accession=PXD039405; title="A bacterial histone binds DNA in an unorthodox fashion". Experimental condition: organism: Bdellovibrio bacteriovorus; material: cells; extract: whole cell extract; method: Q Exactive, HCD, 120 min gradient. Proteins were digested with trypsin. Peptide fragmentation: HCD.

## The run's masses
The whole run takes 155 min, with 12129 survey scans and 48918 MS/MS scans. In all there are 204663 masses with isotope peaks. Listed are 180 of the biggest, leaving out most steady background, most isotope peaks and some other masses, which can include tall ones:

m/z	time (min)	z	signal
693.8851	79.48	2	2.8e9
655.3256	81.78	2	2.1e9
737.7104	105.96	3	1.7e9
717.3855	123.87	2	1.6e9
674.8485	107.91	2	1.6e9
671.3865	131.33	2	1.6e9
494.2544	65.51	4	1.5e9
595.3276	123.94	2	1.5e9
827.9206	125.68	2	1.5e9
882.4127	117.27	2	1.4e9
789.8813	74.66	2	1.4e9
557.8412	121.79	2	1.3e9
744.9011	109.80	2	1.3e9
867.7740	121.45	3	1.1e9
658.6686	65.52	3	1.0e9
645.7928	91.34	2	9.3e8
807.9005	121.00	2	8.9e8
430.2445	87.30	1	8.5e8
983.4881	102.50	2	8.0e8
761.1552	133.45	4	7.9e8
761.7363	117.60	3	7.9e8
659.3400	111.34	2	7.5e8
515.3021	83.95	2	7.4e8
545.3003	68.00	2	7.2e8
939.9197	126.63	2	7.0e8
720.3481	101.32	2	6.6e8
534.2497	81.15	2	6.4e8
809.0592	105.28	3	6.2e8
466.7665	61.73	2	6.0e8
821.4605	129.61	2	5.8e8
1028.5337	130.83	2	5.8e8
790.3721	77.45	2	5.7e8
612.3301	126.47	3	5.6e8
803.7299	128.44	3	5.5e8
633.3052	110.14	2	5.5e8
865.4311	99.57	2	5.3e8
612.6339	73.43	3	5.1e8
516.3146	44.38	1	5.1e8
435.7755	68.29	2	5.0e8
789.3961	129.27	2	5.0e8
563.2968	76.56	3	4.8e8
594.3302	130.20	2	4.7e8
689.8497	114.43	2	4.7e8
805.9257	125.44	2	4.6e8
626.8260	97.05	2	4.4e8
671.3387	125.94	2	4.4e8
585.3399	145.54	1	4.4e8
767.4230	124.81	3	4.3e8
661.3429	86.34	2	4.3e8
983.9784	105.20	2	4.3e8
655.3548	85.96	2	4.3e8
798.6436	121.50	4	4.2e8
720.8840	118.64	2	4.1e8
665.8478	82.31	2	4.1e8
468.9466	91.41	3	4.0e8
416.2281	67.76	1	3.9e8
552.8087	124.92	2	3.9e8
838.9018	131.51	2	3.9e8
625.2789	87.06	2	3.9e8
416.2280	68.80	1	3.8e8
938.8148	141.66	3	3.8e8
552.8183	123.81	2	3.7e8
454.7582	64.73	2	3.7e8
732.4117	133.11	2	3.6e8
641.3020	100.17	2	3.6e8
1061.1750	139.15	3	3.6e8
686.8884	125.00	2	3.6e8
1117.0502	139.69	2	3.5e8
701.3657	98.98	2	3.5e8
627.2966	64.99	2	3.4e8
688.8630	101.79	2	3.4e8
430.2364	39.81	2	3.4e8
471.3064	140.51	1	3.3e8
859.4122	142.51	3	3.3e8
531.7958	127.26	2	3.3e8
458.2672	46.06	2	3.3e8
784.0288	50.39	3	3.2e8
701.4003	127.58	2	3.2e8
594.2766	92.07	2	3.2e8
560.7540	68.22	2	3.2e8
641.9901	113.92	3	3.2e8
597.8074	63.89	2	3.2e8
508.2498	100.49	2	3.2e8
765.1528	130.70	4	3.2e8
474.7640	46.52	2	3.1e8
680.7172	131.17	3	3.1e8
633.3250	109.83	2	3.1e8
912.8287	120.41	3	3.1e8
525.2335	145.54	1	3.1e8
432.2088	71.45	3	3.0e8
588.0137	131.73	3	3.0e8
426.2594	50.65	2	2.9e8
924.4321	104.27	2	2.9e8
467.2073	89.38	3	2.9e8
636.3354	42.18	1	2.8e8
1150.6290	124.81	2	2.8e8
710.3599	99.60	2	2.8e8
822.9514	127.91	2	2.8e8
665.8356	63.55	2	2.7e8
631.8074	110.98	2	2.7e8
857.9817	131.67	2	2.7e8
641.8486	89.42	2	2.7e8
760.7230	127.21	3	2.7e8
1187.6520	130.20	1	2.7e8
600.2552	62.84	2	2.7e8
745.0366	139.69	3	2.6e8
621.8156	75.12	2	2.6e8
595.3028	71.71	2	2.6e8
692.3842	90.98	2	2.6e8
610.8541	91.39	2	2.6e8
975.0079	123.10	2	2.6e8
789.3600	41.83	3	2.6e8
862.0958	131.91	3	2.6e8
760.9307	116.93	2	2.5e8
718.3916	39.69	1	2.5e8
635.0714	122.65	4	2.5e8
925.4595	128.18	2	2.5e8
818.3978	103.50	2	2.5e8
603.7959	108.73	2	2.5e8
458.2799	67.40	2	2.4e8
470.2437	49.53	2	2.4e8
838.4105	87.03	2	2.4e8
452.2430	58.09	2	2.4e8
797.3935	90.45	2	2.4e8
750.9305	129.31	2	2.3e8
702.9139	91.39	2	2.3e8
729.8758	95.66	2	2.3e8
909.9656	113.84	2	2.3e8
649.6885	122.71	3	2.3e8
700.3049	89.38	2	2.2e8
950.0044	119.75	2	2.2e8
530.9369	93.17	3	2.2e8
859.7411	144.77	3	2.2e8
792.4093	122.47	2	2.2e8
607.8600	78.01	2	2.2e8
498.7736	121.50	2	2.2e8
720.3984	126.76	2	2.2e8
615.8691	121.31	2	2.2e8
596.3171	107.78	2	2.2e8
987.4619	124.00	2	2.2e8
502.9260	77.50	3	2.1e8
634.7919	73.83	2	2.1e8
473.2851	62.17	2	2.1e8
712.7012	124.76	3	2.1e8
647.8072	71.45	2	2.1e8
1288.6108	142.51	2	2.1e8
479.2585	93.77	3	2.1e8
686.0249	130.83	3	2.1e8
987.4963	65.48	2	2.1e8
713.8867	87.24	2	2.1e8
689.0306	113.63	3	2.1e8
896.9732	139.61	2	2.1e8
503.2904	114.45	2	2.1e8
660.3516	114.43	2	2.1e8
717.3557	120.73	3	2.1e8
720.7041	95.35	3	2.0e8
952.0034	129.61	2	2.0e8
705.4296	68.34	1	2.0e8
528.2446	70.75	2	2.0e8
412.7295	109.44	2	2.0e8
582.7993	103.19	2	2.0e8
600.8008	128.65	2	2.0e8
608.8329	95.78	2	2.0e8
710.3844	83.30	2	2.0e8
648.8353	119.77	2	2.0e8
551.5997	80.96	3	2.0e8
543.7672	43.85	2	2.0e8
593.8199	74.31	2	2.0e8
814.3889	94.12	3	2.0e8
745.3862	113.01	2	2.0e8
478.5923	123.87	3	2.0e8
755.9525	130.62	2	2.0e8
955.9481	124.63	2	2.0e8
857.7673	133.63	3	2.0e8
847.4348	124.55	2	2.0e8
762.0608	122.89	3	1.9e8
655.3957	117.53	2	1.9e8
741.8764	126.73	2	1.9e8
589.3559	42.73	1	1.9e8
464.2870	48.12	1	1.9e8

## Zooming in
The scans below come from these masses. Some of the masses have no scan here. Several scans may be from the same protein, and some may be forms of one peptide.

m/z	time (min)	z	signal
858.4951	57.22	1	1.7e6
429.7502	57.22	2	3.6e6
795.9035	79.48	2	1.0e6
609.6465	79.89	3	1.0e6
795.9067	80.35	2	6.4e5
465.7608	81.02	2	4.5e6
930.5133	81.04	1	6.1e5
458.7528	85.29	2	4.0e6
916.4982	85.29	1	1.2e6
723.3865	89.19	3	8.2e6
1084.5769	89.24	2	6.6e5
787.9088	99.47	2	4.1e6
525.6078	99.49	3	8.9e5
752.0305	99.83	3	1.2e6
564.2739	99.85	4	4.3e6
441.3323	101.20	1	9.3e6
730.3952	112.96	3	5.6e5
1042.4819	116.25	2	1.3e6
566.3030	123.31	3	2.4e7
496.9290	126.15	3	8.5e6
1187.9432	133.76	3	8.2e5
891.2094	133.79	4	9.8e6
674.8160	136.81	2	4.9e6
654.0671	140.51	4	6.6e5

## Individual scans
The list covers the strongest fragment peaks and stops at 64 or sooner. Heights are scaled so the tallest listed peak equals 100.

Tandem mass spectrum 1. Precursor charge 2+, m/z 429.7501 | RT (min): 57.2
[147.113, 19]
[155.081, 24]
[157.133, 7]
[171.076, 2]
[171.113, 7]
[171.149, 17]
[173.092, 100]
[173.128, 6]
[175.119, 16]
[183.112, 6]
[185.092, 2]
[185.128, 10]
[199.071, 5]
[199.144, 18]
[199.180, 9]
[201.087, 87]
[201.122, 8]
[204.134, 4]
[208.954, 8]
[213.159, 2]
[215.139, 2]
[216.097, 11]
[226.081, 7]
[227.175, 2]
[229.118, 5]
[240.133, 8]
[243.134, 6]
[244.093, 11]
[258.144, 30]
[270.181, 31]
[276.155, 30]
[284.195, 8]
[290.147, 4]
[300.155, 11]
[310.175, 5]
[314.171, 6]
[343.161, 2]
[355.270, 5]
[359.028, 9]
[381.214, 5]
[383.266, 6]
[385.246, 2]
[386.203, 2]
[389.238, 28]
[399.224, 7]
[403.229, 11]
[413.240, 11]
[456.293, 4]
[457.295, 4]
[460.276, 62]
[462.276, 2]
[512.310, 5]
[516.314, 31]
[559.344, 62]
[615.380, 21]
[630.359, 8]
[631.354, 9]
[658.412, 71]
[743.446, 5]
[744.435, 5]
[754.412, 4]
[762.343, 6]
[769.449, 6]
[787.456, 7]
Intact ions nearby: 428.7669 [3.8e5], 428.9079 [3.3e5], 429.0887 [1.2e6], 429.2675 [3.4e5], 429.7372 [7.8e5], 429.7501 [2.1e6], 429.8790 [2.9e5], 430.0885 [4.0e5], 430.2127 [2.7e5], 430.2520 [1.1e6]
Ion assignments:
ion	m/z
y(1)	147.113
int. AL-CO	157.133
int. VA	171.113
int. VV-CO	171.149
a(2)	173.092
int. AL	185.128
int. VV	199.144
b(2)	201.087
int. EV-CO	201.122
int. LE-CO	215.139
int. EV	229.118
int. LE	243.134
y(2)-H2O	258.144
int. VVA	270.181
y(2)	276.155
int. VAL	284.195
b(3)	300.155
int. ALE	314.171
b(4)-H2O	381.214
int. VVAL	383.266
y(3)	389.238
b(4)	399.224
int. VALE	413.240
y(4)	460.276
y(5)	559.344
y(6)	658.412
y(7)-H2O	769.449
y(7)	787.456
Best candidate: AEVVALEK, probability 0.99
Source protein: Peptide chain release factor 2 (prfB, Q6MMY2)

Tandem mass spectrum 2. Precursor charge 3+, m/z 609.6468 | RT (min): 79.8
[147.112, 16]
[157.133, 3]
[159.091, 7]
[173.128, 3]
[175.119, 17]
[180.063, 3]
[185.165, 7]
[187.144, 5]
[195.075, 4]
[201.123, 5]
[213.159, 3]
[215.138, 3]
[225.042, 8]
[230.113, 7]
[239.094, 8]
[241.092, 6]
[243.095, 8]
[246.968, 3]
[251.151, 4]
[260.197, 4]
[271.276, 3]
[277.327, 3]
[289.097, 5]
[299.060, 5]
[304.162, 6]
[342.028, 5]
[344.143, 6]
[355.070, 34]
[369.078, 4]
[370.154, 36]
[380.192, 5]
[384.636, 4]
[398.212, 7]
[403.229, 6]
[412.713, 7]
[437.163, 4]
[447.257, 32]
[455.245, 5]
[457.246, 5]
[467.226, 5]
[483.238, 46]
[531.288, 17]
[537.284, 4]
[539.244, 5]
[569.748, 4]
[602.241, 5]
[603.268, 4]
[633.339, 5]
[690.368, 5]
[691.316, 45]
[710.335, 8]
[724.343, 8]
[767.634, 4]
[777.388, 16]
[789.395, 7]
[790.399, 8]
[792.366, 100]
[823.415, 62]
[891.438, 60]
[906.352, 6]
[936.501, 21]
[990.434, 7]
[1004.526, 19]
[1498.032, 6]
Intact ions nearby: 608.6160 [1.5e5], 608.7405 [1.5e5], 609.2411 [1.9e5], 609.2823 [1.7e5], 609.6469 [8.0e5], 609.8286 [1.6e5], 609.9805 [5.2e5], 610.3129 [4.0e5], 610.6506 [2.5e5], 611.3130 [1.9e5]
Ion assignments:
ion	m/z
int. VT-CO	173.128
y(1)	175.119
int. VI-CO	185.165
int. VT	201.123
int. VI	213.159
int. HI	251.151
int. C(+57.02)Q	289.097
y(2)	304.162
b(3)	370.154
y(3)	403.229
a(4)	455.245
b(4)	483.238
y(4)	531.288
y(5)	691.316
b(7)	724.343
y(14)-NH3++	789.395
y(6)	792.366
b(8)	823.415
y(7)	891.438
b(9)	936.501
y(8)	1004.526
Best candidate: MTHIPSGVIVTC(+57.02)QVER, probability 0.99
Source protein: Peptide chain release factor 2 (prfB, Q6MMY2)

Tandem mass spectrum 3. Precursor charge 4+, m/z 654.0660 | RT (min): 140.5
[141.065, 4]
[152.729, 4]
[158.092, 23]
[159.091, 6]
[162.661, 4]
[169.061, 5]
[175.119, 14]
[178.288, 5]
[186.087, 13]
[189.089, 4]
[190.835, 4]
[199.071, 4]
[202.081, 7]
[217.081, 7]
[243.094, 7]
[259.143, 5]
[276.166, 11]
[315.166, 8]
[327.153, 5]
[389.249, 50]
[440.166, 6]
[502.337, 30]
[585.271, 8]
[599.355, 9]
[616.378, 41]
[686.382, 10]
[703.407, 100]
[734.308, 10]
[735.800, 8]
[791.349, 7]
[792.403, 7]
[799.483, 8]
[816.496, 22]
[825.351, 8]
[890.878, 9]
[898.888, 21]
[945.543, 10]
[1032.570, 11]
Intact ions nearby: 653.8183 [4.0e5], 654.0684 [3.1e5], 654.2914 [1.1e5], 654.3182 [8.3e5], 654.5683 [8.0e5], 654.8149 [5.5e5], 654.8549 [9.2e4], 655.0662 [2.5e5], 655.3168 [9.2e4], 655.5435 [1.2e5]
Ion assignments: no assignments
Best candidate: unassigned

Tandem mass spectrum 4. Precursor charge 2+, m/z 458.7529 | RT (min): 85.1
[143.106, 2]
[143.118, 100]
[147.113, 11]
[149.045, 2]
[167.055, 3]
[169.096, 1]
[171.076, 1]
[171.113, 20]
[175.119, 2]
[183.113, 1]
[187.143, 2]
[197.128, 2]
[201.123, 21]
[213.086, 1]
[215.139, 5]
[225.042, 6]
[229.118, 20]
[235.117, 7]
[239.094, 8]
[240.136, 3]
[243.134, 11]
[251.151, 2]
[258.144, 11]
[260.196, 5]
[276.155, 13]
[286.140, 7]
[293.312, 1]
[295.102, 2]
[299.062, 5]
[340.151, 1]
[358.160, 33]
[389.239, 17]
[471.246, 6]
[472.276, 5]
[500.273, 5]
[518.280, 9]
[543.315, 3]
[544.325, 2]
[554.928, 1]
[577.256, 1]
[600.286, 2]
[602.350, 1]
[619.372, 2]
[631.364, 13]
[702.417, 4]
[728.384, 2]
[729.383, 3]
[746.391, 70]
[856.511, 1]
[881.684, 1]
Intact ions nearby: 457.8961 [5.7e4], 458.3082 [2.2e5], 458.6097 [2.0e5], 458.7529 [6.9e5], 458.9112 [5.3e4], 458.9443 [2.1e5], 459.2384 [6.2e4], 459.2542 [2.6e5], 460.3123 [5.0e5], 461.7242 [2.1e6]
Ion assignments:
ion	m/z
a(2)	143.118
y(1)	147.113
b(2)	171.113
int. ID-CO	201.123
int. LE-CO	215.139
int. ID	229.118
int. LE	243.134
a(3)	258.144
y(2)	276.155
b(3)	286.140
int. DLE-H2O	340.151
int. DLE	358.160
y(3)	389.239
int. IDLE	471.246
y(4)-H2O	500.273
y(4)	518.280
y(5)	631.364
y(6)-H2O	728.384
y(6)	746.391
Best candidate: GIDLELEK, probability 0.99
Source protein: ABC transporter, ATP-binding protein (lolD2, Q6MIJ0)

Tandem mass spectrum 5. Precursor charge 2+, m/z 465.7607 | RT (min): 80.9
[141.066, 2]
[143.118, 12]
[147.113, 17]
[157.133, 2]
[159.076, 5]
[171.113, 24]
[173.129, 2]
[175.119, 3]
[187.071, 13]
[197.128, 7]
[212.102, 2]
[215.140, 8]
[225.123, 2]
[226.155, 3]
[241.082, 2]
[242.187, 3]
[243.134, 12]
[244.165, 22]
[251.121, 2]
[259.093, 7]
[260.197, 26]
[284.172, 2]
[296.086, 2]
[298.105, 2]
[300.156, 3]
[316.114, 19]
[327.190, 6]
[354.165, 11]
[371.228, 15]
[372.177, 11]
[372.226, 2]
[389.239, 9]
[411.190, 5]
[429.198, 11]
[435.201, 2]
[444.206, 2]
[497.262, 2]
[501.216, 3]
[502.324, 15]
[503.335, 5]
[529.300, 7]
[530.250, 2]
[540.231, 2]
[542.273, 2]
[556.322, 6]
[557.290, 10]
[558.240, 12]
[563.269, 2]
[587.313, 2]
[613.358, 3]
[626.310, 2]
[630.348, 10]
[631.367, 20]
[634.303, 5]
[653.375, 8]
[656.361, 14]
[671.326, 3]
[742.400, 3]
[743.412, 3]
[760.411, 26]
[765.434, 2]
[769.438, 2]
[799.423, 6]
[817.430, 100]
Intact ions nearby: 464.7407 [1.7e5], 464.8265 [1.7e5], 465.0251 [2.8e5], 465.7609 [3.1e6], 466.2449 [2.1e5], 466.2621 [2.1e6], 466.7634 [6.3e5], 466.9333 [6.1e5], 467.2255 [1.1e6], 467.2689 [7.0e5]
Ion assignments:
ion	m/z
a(2)	143.118
y(1)	147.113
int. GE-CO	159.076
b(2)	171.113
int. GE	187.071
int. EL-CO	215.140
int. EL-H2O	225.123
int. EE-H2O	241.082
y(2)-H2O	242.187
int. EL	243.134
int. EE	259.093
y(2)	260.197
int. GEE-H2O	298.105
b(3)	300.156
int. GEE	316.114
int. EEL-H2O	354.165
y(3)-H2O	371.228
int. EEL	372.177
y(3)	389.239
b(4)-H2O	411.190
b(4)	429.198
int. EELE	501.216
y(4)	502.324
y(5)-H2O	613.358
y(5)	631.367
b(6)	671.326
y(6)-H2O	742.400
y(6)	760.411
y(7)-H2O	799.423
y(7)	817.430
Best candidate: LGEELELK, probability 0.99
Source protein: Peptide chain release factor 2 (prfB, Q6MMY2)

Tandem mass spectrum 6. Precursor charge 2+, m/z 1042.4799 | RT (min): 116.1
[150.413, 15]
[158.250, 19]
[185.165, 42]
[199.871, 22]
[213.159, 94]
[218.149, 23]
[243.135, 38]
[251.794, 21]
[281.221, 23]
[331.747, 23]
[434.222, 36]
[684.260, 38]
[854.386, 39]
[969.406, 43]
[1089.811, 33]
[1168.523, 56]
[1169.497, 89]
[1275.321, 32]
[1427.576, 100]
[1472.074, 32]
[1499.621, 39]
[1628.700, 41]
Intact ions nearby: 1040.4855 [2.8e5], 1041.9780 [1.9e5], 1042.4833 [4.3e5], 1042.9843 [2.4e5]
Ion assignments:
ion	m/z
a(2)	185.165
b(2)	213.159
y(2)	218.149
int. LE	243.135
y(4)	434.222
y(8)	854.386
y(9)	969.406
y(11)	1168.523
y(15)	1628.700
Best candidate: VLLEMAEEAQDEGSFSEAK with an M+1 precursor, probability 0.70 / VLLEMAEEAQ(+0.98)DEGSFSEAK, probability 0.20
Source protein: Peptide chain release factor 2 (prfB, Q6MMY2)

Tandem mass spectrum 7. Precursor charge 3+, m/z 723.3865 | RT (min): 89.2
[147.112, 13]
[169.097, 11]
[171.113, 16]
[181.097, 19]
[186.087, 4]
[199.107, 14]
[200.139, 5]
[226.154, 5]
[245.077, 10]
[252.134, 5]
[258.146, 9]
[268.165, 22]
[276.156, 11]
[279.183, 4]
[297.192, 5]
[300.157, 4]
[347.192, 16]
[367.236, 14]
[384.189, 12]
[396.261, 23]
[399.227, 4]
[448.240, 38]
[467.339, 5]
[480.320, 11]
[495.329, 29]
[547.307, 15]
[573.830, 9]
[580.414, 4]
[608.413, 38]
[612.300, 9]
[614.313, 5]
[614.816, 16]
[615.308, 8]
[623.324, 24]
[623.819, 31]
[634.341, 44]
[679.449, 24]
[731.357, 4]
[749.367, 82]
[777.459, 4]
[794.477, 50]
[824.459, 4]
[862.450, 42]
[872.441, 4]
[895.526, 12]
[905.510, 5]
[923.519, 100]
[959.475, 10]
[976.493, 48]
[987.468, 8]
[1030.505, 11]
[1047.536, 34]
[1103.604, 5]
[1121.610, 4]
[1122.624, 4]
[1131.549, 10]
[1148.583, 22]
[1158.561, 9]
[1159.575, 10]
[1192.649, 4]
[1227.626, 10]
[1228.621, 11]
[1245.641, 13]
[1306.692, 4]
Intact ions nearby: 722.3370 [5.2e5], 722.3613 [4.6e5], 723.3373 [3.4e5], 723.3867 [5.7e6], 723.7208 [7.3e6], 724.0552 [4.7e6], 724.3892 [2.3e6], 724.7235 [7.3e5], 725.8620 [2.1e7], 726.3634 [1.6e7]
Ion assignments:
ion	m/z
y(1)	147.112
int. PA	169.097
int. AV	171.113
int. PT-H2O	181.097
int. AN	186.087
int. PT	199.107
b(2)	226.154
int. DE	245.077
y(2)-H2O	258.146
int. PAV	268.165
y(2)	276.156
b(3)-H2O	279.183
b(3)	297.192
int. LAD	300.157
y(3)	347.192
int. PAVV	367.236
int. PTAN	384.189
b(4)	396.261
y(4)	448.240
int. PAVVL	480.320
b(5)	495.329
y(5)	547.307
a(6)	580.414
b(6)	608.413
int. PTANLD	612.300
y(12)-H2O++	614.313
y(12)++	623.324
y(6)	634.341
b(7)	679.449
y(7)-H2O	731.357
y(7)	749.367
b(8)	794.477
y(8)	862.450
a(9)	895.526
b(9)-H2O	905.510
b(9)	923.519
y(9)-NH3	959.475
y(9)	976.493
y(10)-NH3	1030.505
y(10)	1047.536
b(11)-H2O	1103.604
b(11)	1121.610
y(11)-NH3	1131.549
y(11)	1148.583
b(12)	1192.649
y(12)-H2O	1227.626
y(12)-H2O 13C	1228.621
y(12)	1245.641
b(13)	1306.692
Best candidate: KPAVVLADEPTANLDSVTAEK, probability 0.99
Source protein: ABC transporter, ATP-binding protein (lolD2, Q6MIJ0)

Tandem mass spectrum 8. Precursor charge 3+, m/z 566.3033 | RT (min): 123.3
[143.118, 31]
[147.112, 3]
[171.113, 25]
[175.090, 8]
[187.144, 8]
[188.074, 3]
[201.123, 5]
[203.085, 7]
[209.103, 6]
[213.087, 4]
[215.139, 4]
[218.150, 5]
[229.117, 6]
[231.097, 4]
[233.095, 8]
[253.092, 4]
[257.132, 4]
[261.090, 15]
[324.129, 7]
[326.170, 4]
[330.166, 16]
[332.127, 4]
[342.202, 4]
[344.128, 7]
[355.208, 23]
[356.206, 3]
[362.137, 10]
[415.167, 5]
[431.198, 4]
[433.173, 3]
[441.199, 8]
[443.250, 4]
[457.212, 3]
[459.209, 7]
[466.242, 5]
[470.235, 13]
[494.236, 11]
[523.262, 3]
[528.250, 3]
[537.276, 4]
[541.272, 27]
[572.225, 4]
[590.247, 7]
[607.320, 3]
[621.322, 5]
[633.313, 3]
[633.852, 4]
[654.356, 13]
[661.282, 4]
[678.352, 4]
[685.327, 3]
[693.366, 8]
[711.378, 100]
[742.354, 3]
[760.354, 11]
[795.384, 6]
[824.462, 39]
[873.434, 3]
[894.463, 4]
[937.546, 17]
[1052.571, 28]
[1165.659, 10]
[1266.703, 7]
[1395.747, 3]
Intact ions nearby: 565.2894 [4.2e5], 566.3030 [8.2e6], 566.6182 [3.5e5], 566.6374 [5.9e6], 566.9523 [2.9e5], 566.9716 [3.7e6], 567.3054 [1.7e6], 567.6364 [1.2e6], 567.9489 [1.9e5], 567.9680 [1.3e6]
Ion assignments:
ion	m/z
a(2)	143.118
y(1)	147.112
b(2)	171.113
int. AM-CO	175.090
int. TL-CO	187.144
y(2)-NH3	201.123
int. AM	203.085
int. HA	209.103
int. ET-H2O	213.087
int. TL	215.139
y(2)	218.150
int. LD	229.117
int. ET	231.097
int. ME-CO	233.095
int. DH	253.092
int. ME	261.090
int. ADH	324.129
int. TLD	330.166
int. AME	332.127
int. LDL	342.202
int. MET-H2O	344.128
y(3)	355.208
int. MET	362.137
b(4)	431.198
int. AMET	433.173
int. TLDL	443.250
int. ETLD	459.209
y(4)	470.235
y(5)-H2O	523.262
y(5)	541.272
y(12)++	633.852
y(6)	654.356
y(7)-H2O	693.366
y(7)	711.378
b(7)	760.354
y(8)	824.462
b(8)	873.434
y(9)	937.546
y(10)	1052.571
y(11)	1165.659
y(12)	1266.703
y(13)	1395.747
Best candidate: VAMETLDLLGLADHAK, probability 0.99
Source protein: ABC transporter, ATP-binding protein (lolD2, Q6MIJ0)

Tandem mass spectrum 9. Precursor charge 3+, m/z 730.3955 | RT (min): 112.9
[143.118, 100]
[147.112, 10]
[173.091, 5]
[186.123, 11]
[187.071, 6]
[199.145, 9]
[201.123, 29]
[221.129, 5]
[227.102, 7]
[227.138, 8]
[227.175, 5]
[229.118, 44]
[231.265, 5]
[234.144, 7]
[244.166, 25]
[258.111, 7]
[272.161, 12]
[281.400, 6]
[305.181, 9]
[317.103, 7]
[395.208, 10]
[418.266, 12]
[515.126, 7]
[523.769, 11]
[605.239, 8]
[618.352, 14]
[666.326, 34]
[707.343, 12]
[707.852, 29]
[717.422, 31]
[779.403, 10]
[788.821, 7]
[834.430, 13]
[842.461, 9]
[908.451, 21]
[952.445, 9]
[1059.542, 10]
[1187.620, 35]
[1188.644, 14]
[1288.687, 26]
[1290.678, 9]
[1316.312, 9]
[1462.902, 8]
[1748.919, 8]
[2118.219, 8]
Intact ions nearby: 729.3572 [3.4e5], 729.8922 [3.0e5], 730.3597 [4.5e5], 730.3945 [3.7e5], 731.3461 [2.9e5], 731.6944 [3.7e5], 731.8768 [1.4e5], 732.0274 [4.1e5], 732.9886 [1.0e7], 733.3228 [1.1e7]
Ion assignments: no assignments
Best candidate: unknown

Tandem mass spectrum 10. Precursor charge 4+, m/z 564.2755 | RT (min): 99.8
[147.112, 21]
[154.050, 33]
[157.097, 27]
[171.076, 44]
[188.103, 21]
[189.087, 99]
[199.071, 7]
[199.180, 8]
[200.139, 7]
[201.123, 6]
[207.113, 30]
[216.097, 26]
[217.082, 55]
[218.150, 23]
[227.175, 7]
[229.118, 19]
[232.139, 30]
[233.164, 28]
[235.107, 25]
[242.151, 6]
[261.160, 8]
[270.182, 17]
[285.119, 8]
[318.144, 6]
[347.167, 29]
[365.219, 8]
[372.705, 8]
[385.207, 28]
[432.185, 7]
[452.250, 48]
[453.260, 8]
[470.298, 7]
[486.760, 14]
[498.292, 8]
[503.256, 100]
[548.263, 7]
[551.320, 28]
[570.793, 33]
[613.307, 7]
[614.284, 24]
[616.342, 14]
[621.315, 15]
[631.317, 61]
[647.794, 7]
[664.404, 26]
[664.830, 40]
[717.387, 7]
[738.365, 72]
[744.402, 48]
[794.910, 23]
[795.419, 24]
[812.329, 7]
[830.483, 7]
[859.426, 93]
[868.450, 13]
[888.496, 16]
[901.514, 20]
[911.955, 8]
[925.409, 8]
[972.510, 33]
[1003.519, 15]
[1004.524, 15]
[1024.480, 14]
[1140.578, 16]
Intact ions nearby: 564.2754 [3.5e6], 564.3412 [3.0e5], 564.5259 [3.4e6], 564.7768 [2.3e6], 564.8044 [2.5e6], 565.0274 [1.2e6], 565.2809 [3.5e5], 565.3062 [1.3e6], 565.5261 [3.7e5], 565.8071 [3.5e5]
Ion assignments:
ion	m/z
y(1)	147.112
int. NT-CO	188.103
a(2)	189.087
b(2)-H2O	199.071
y(2)-H2O	200.139
y(2)-NH3	201.123
int. SF-CO	207.113
int. NT	216.097
b(2)	217.082
y(2)	218.150
int. FI-CO	233.164
int. SF	235.107
int. FI	261.160
y(3)	365.219
y(4)	452.250
y(5)	551.320
y(10)++	570.793
y(11)++	621.315
y(6)	664.404
y(12)++	664.830
y(13)++	738.365
y(14)++	794.910
y(14)++ 13C	795.419
y(15)-H2O++	859.426
y(15)++	868.450
y(8)	888.496
y(16)++	911.955
y(9)	1003.519
y(9) 13C	1004.524
y(10)	1140.578
Best candidate: SENTSFIFSTHDSHLVSFAK, probability 0.99
Source protein: ABC transporter, ATP-binding protein (lolD2, Q6MIJ0)

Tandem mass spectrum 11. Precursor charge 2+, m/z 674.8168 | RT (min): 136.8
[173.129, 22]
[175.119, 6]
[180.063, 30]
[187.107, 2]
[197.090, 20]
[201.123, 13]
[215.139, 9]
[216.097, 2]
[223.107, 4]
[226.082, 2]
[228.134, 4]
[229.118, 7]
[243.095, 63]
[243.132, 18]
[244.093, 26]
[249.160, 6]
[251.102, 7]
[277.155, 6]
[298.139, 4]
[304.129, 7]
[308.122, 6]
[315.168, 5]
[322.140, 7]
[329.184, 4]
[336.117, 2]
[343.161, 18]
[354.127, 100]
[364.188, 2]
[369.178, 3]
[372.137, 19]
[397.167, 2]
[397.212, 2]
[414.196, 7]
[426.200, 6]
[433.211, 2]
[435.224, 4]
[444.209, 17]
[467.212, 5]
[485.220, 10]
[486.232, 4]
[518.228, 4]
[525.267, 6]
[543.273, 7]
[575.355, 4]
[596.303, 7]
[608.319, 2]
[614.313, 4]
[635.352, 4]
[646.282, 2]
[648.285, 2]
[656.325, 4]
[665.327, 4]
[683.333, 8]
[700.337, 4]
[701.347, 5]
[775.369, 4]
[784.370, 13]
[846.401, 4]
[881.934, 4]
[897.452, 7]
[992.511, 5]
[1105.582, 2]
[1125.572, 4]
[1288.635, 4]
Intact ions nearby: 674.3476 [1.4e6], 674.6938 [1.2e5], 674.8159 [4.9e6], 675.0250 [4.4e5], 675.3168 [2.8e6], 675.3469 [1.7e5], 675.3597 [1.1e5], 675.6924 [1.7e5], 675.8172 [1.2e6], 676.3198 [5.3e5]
Ion assignments: no assignments
Best candidate: unknown

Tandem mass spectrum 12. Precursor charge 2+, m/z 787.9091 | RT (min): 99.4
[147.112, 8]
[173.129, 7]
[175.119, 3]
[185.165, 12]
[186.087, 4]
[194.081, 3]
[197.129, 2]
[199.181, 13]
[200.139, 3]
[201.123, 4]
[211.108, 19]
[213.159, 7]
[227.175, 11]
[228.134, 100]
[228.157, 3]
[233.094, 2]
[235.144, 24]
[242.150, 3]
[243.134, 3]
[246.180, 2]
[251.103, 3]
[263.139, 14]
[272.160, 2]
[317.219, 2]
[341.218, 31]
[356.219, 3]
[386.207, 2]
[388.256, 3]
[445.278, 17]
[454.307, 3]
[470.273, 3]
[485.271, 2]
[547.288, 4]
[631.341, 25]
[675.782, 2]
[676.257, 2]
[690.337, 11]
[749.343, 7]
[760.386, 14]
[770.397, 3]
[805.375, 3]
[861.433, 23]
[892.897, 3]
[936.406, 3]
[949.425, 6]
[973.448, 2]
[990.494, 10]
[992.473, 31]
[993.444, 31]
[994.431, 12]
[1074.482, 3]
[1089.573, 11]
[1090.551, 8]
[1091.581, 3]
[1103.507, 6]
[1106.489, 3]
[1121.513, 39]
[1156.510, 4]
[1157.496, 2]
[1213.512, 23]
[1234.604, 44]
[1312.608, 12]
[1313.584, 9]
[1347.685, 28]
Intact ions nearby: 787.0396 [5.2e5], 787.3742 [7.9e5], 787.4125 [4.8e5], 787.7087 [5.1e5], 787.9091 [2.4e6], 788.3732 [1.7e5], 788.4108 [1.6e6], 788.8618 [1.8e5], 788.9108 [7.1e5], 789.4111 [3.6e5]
Ion assignments:
ion	m/z
y(1)	147.112
int. GAG	186.087
int. II-CO	199.181
a(2)	200.139
b(2)-NH3	211.108
int. II	227.175
b(2)	228.134
int. MT	233.094
int. QI	242.150
int. IE	243.134
y(3)	317.219
b(3)	341.218
int. IIE	356.219
y(4)	388.256
y(5)	445.278
b(4)	454.307
y(7)	631.341
y(8)	760.386
y(9)	861.433
y(10)	992.473
y(11)-H2O	1103.507
y(11)	1121.513
y(12)	1234.604
y(13)	1347.685
Best candidate: VQIIEMTEGEGAGIK, probability 0.99
Source protein: Peptide chain release factor 2 (prfB, Q6MMY2)

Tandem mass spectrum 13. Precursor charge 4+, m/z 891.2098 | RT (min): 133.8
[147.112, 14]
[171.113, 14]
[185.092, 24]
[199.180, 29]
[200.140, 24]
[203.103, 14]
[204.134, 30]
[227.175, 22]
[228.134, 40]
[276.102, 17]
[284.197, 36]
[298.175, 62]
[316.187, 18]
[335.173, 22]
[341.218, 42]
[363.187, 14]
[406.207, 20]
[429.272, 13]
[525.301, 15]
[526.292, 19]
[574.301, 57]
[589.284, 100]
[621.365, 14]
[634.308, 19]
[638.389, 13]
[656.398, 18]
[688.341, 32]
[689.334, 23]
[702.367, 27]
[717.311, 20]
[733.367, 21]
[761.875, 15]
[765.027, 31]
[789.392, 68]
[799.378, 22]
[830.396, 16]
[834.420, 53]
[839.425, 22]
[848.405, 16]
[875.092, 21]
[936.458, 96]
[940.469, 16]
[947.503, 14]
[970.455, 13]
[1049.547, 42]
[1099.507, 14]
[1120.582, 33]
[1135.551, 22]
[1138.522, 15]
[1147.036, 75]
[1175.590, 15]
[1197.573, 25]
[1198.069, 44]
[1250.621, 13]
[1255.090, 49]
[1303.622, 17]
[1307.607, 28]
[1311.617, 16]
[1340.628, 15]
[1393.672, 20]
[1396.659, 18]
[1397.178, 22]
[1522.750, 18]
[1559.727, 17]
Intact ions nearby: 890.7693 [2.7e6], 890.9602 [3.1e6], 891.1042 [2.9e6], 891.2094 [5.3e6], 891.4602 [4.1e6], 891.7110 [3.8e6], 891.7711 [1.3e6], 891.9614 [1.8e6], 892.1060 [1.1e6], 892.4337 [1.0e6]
Ion assignments:
ion	m/z
y(1)	147.112
b(2)-H2O	185.092
b(2)	203.103
int. LLG	284.197
b(3)-H2O	298.175
b(3)	316.187
int. LLN	341.218
y(3)	363.187
b(4)	429.272
b(5)-H2O	525.301
b(5)-NH3	526.292
y(5)	589.284
b(6)-H2O	638.389
b(6)	656.398
y(6)	702.367
y(21)+++	765.027
y(7)	839.425
y(8)	940.469
y(21)-NH3++	1138.522
y(21)++	1147.036
y(22)++	1197.573
y(22)++ 13C	1198.069
y(23)++	1255.090
y(24)++	1311.617
y(12)	1340.628
y(13)-H2O	1393.672
y(26)++	1396.659
Best candidate: TTLLNLLGLIDTPSNGHLEFAGEDVTHLPESEK with an M+1 precursor, probability 0.99
Source protein: ABC transporter, ATP-binding protein (lolD2, Q6MIJ0)

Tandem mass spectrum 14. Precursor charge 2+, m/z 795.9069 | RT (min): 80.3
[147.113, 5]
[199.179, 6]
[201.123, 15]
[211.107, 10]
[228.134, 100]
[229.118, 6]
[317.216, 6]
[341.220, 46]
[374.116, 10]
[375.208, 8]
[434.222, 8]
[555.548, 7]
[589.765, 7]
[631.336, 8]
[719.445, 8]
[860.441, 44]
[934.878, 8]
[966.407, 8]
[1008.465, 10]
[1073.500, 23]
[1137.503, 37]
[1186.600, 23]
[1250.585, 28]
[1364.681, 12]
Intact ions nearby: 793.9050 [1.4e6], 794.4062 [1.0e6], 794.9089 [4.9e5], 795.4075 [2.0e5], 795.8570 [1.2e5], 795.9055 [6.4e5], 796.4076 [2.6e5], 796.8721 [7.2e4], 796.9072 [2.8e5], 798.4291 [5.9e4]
Compared with scan 12, this peptide measures about 16.00 Da heavier. Recurring here: scan 12's b(2), b(3), y(1), y(3) and y(7). Shifted by that mass: that scan's y(10) to 1008.465, y(11) to 1137.503, y(12) to 1250.585.
Ion assignments:
ion	m/z
y(1)	147.113
b(2)-NH3	211.107
b(2)	228.134
y(3)	317.216
b(3)	341.220
y(7)	631.336
y(10)	1008.465
y(11)	1137.503
y(12)	1250.585
Best candidate: VQIIEM(+15.99)TEGEGAGIK, probability 0.99
Source protein: Peptide chain release factor 2 (prfB, Q6MMY2)

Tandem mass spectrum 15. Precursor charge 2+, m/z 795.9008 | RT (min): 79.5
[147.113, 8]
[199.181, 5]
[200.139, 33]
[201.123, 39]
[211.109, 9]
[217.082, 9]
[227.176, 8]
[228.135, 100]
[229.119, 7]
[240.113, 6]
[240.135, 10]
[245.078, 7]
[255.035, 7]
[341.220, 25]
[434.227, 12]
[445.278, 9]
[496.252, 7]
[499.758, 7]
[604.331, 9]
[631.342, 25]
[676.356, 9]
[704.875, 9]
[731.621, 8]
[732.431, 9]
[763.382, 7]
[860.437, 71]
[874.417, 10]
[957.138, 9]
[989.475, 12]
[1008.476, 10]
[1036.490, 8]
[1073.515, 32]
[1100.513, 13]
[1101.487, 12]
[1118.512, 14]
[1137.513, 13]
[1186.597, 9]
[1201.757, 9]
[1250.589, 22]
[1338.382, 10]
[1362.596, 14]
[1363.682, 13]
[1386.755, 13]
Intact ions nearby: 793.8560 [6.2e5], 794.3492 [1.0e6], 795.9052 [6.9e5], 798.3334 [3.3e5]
The same precursor as scan 14. Recurring here: scan 14's b(2), b(3), y(1), y(7), y(10), y(11) and y(12).
Ion assignments:
ion	m/z
y(1)	147.113
a(2)	200.139
b(2)-NH3	211.109
b(2)	228.135
b(3)	341.220
y(5)	445.278
y(7)	631.342
y(10)	1008.476
y(11)-CH4SO	1073.515
y(11)	1137.513
y(12)-CH4SO	1186.597
y(12)	1250.589
y(13)	1363.682
Best candidate: VQIIEM(+15.99)TEGEGAGIK, probability 0.90
Source protein: Peptide chain release factor 2 (prfB, Q6MMY2)

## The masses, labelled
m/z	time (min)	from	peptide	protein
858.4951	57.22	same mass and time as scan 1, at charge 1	AEVVALEK	prfB
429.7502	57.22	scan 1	AEVVALEK	prfB
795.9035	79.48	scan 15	VQIIEM(+15.99)TEGEGAGIK	prfB
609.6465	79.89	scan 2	MTHIPSGVIVTC(+57.02)QVER	prfB
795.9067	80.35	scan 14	VQIIEM(+15.99)TEGEGAGIK	prfB
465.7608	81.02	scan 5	LGEELELK	prfB
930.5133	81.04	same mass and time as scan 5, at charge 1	LGEELELK	prfB
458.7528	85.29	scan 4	GIDLELEK	lolD2
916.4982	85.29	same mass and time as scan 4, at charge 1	GIDLELEK	lolD2
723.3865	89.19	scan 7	KPAVVLADEPTANLDSVTAEK	lolD2
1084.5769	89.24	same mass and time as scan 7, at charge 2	KPAVVLADEPTANLDSVTAEK	lolD2
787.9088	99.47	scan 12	VQIIEMTEGEGAGIK	prfB
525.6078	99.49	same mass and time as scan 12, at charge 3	VQIIEMTEGEGAGIK	prfB
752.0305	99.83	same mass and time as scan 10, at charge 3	SENTSFIFSTHDSHLVSFAK	lolD2
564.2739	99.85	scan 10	SENTSFIFSTHDSHLVSFAK	lolD2
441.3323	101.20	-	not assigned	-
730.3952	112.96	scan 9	not assigned	-
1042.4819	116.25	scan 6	VLLEMAEEAQDEGSFSEAK with an M+1 precursor (uncertain)	prfB
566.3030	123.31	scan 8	VAMETLDLLGLADHAK	lolD2
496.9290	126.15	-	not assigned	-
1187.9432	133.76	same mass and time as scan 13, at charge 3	TTLLNLLGLIDTPSNGHLEFAGEDVTHLPESEK with an M+1 precursor	lolD2
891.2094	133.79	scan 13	TTLLNLLGLIDTPSNGHLEFAGEDVTHLPESEK with an M+1 precursor	lolD2
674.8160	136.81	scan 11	not assigned	-
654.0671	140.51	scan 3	not assigned	-

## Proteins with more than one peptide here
- Scans 1, 2, 5, 6, 12, 14 and 15: 5 peptides of Peptide chain release factor 2 (prfB, Q6MMY2). These scans cover residues 30-64, 111-125 and 211-226 of its 321 residues.
- Scans 4, 7, 8, 10 and 13: 5 peptides of ABC transporter, ATP-binding protein (lolD2, Q6MIJ0). These scans cover residues 26-33, 48-80, 124-139, 162-182 and 193-212 of its 231 residues.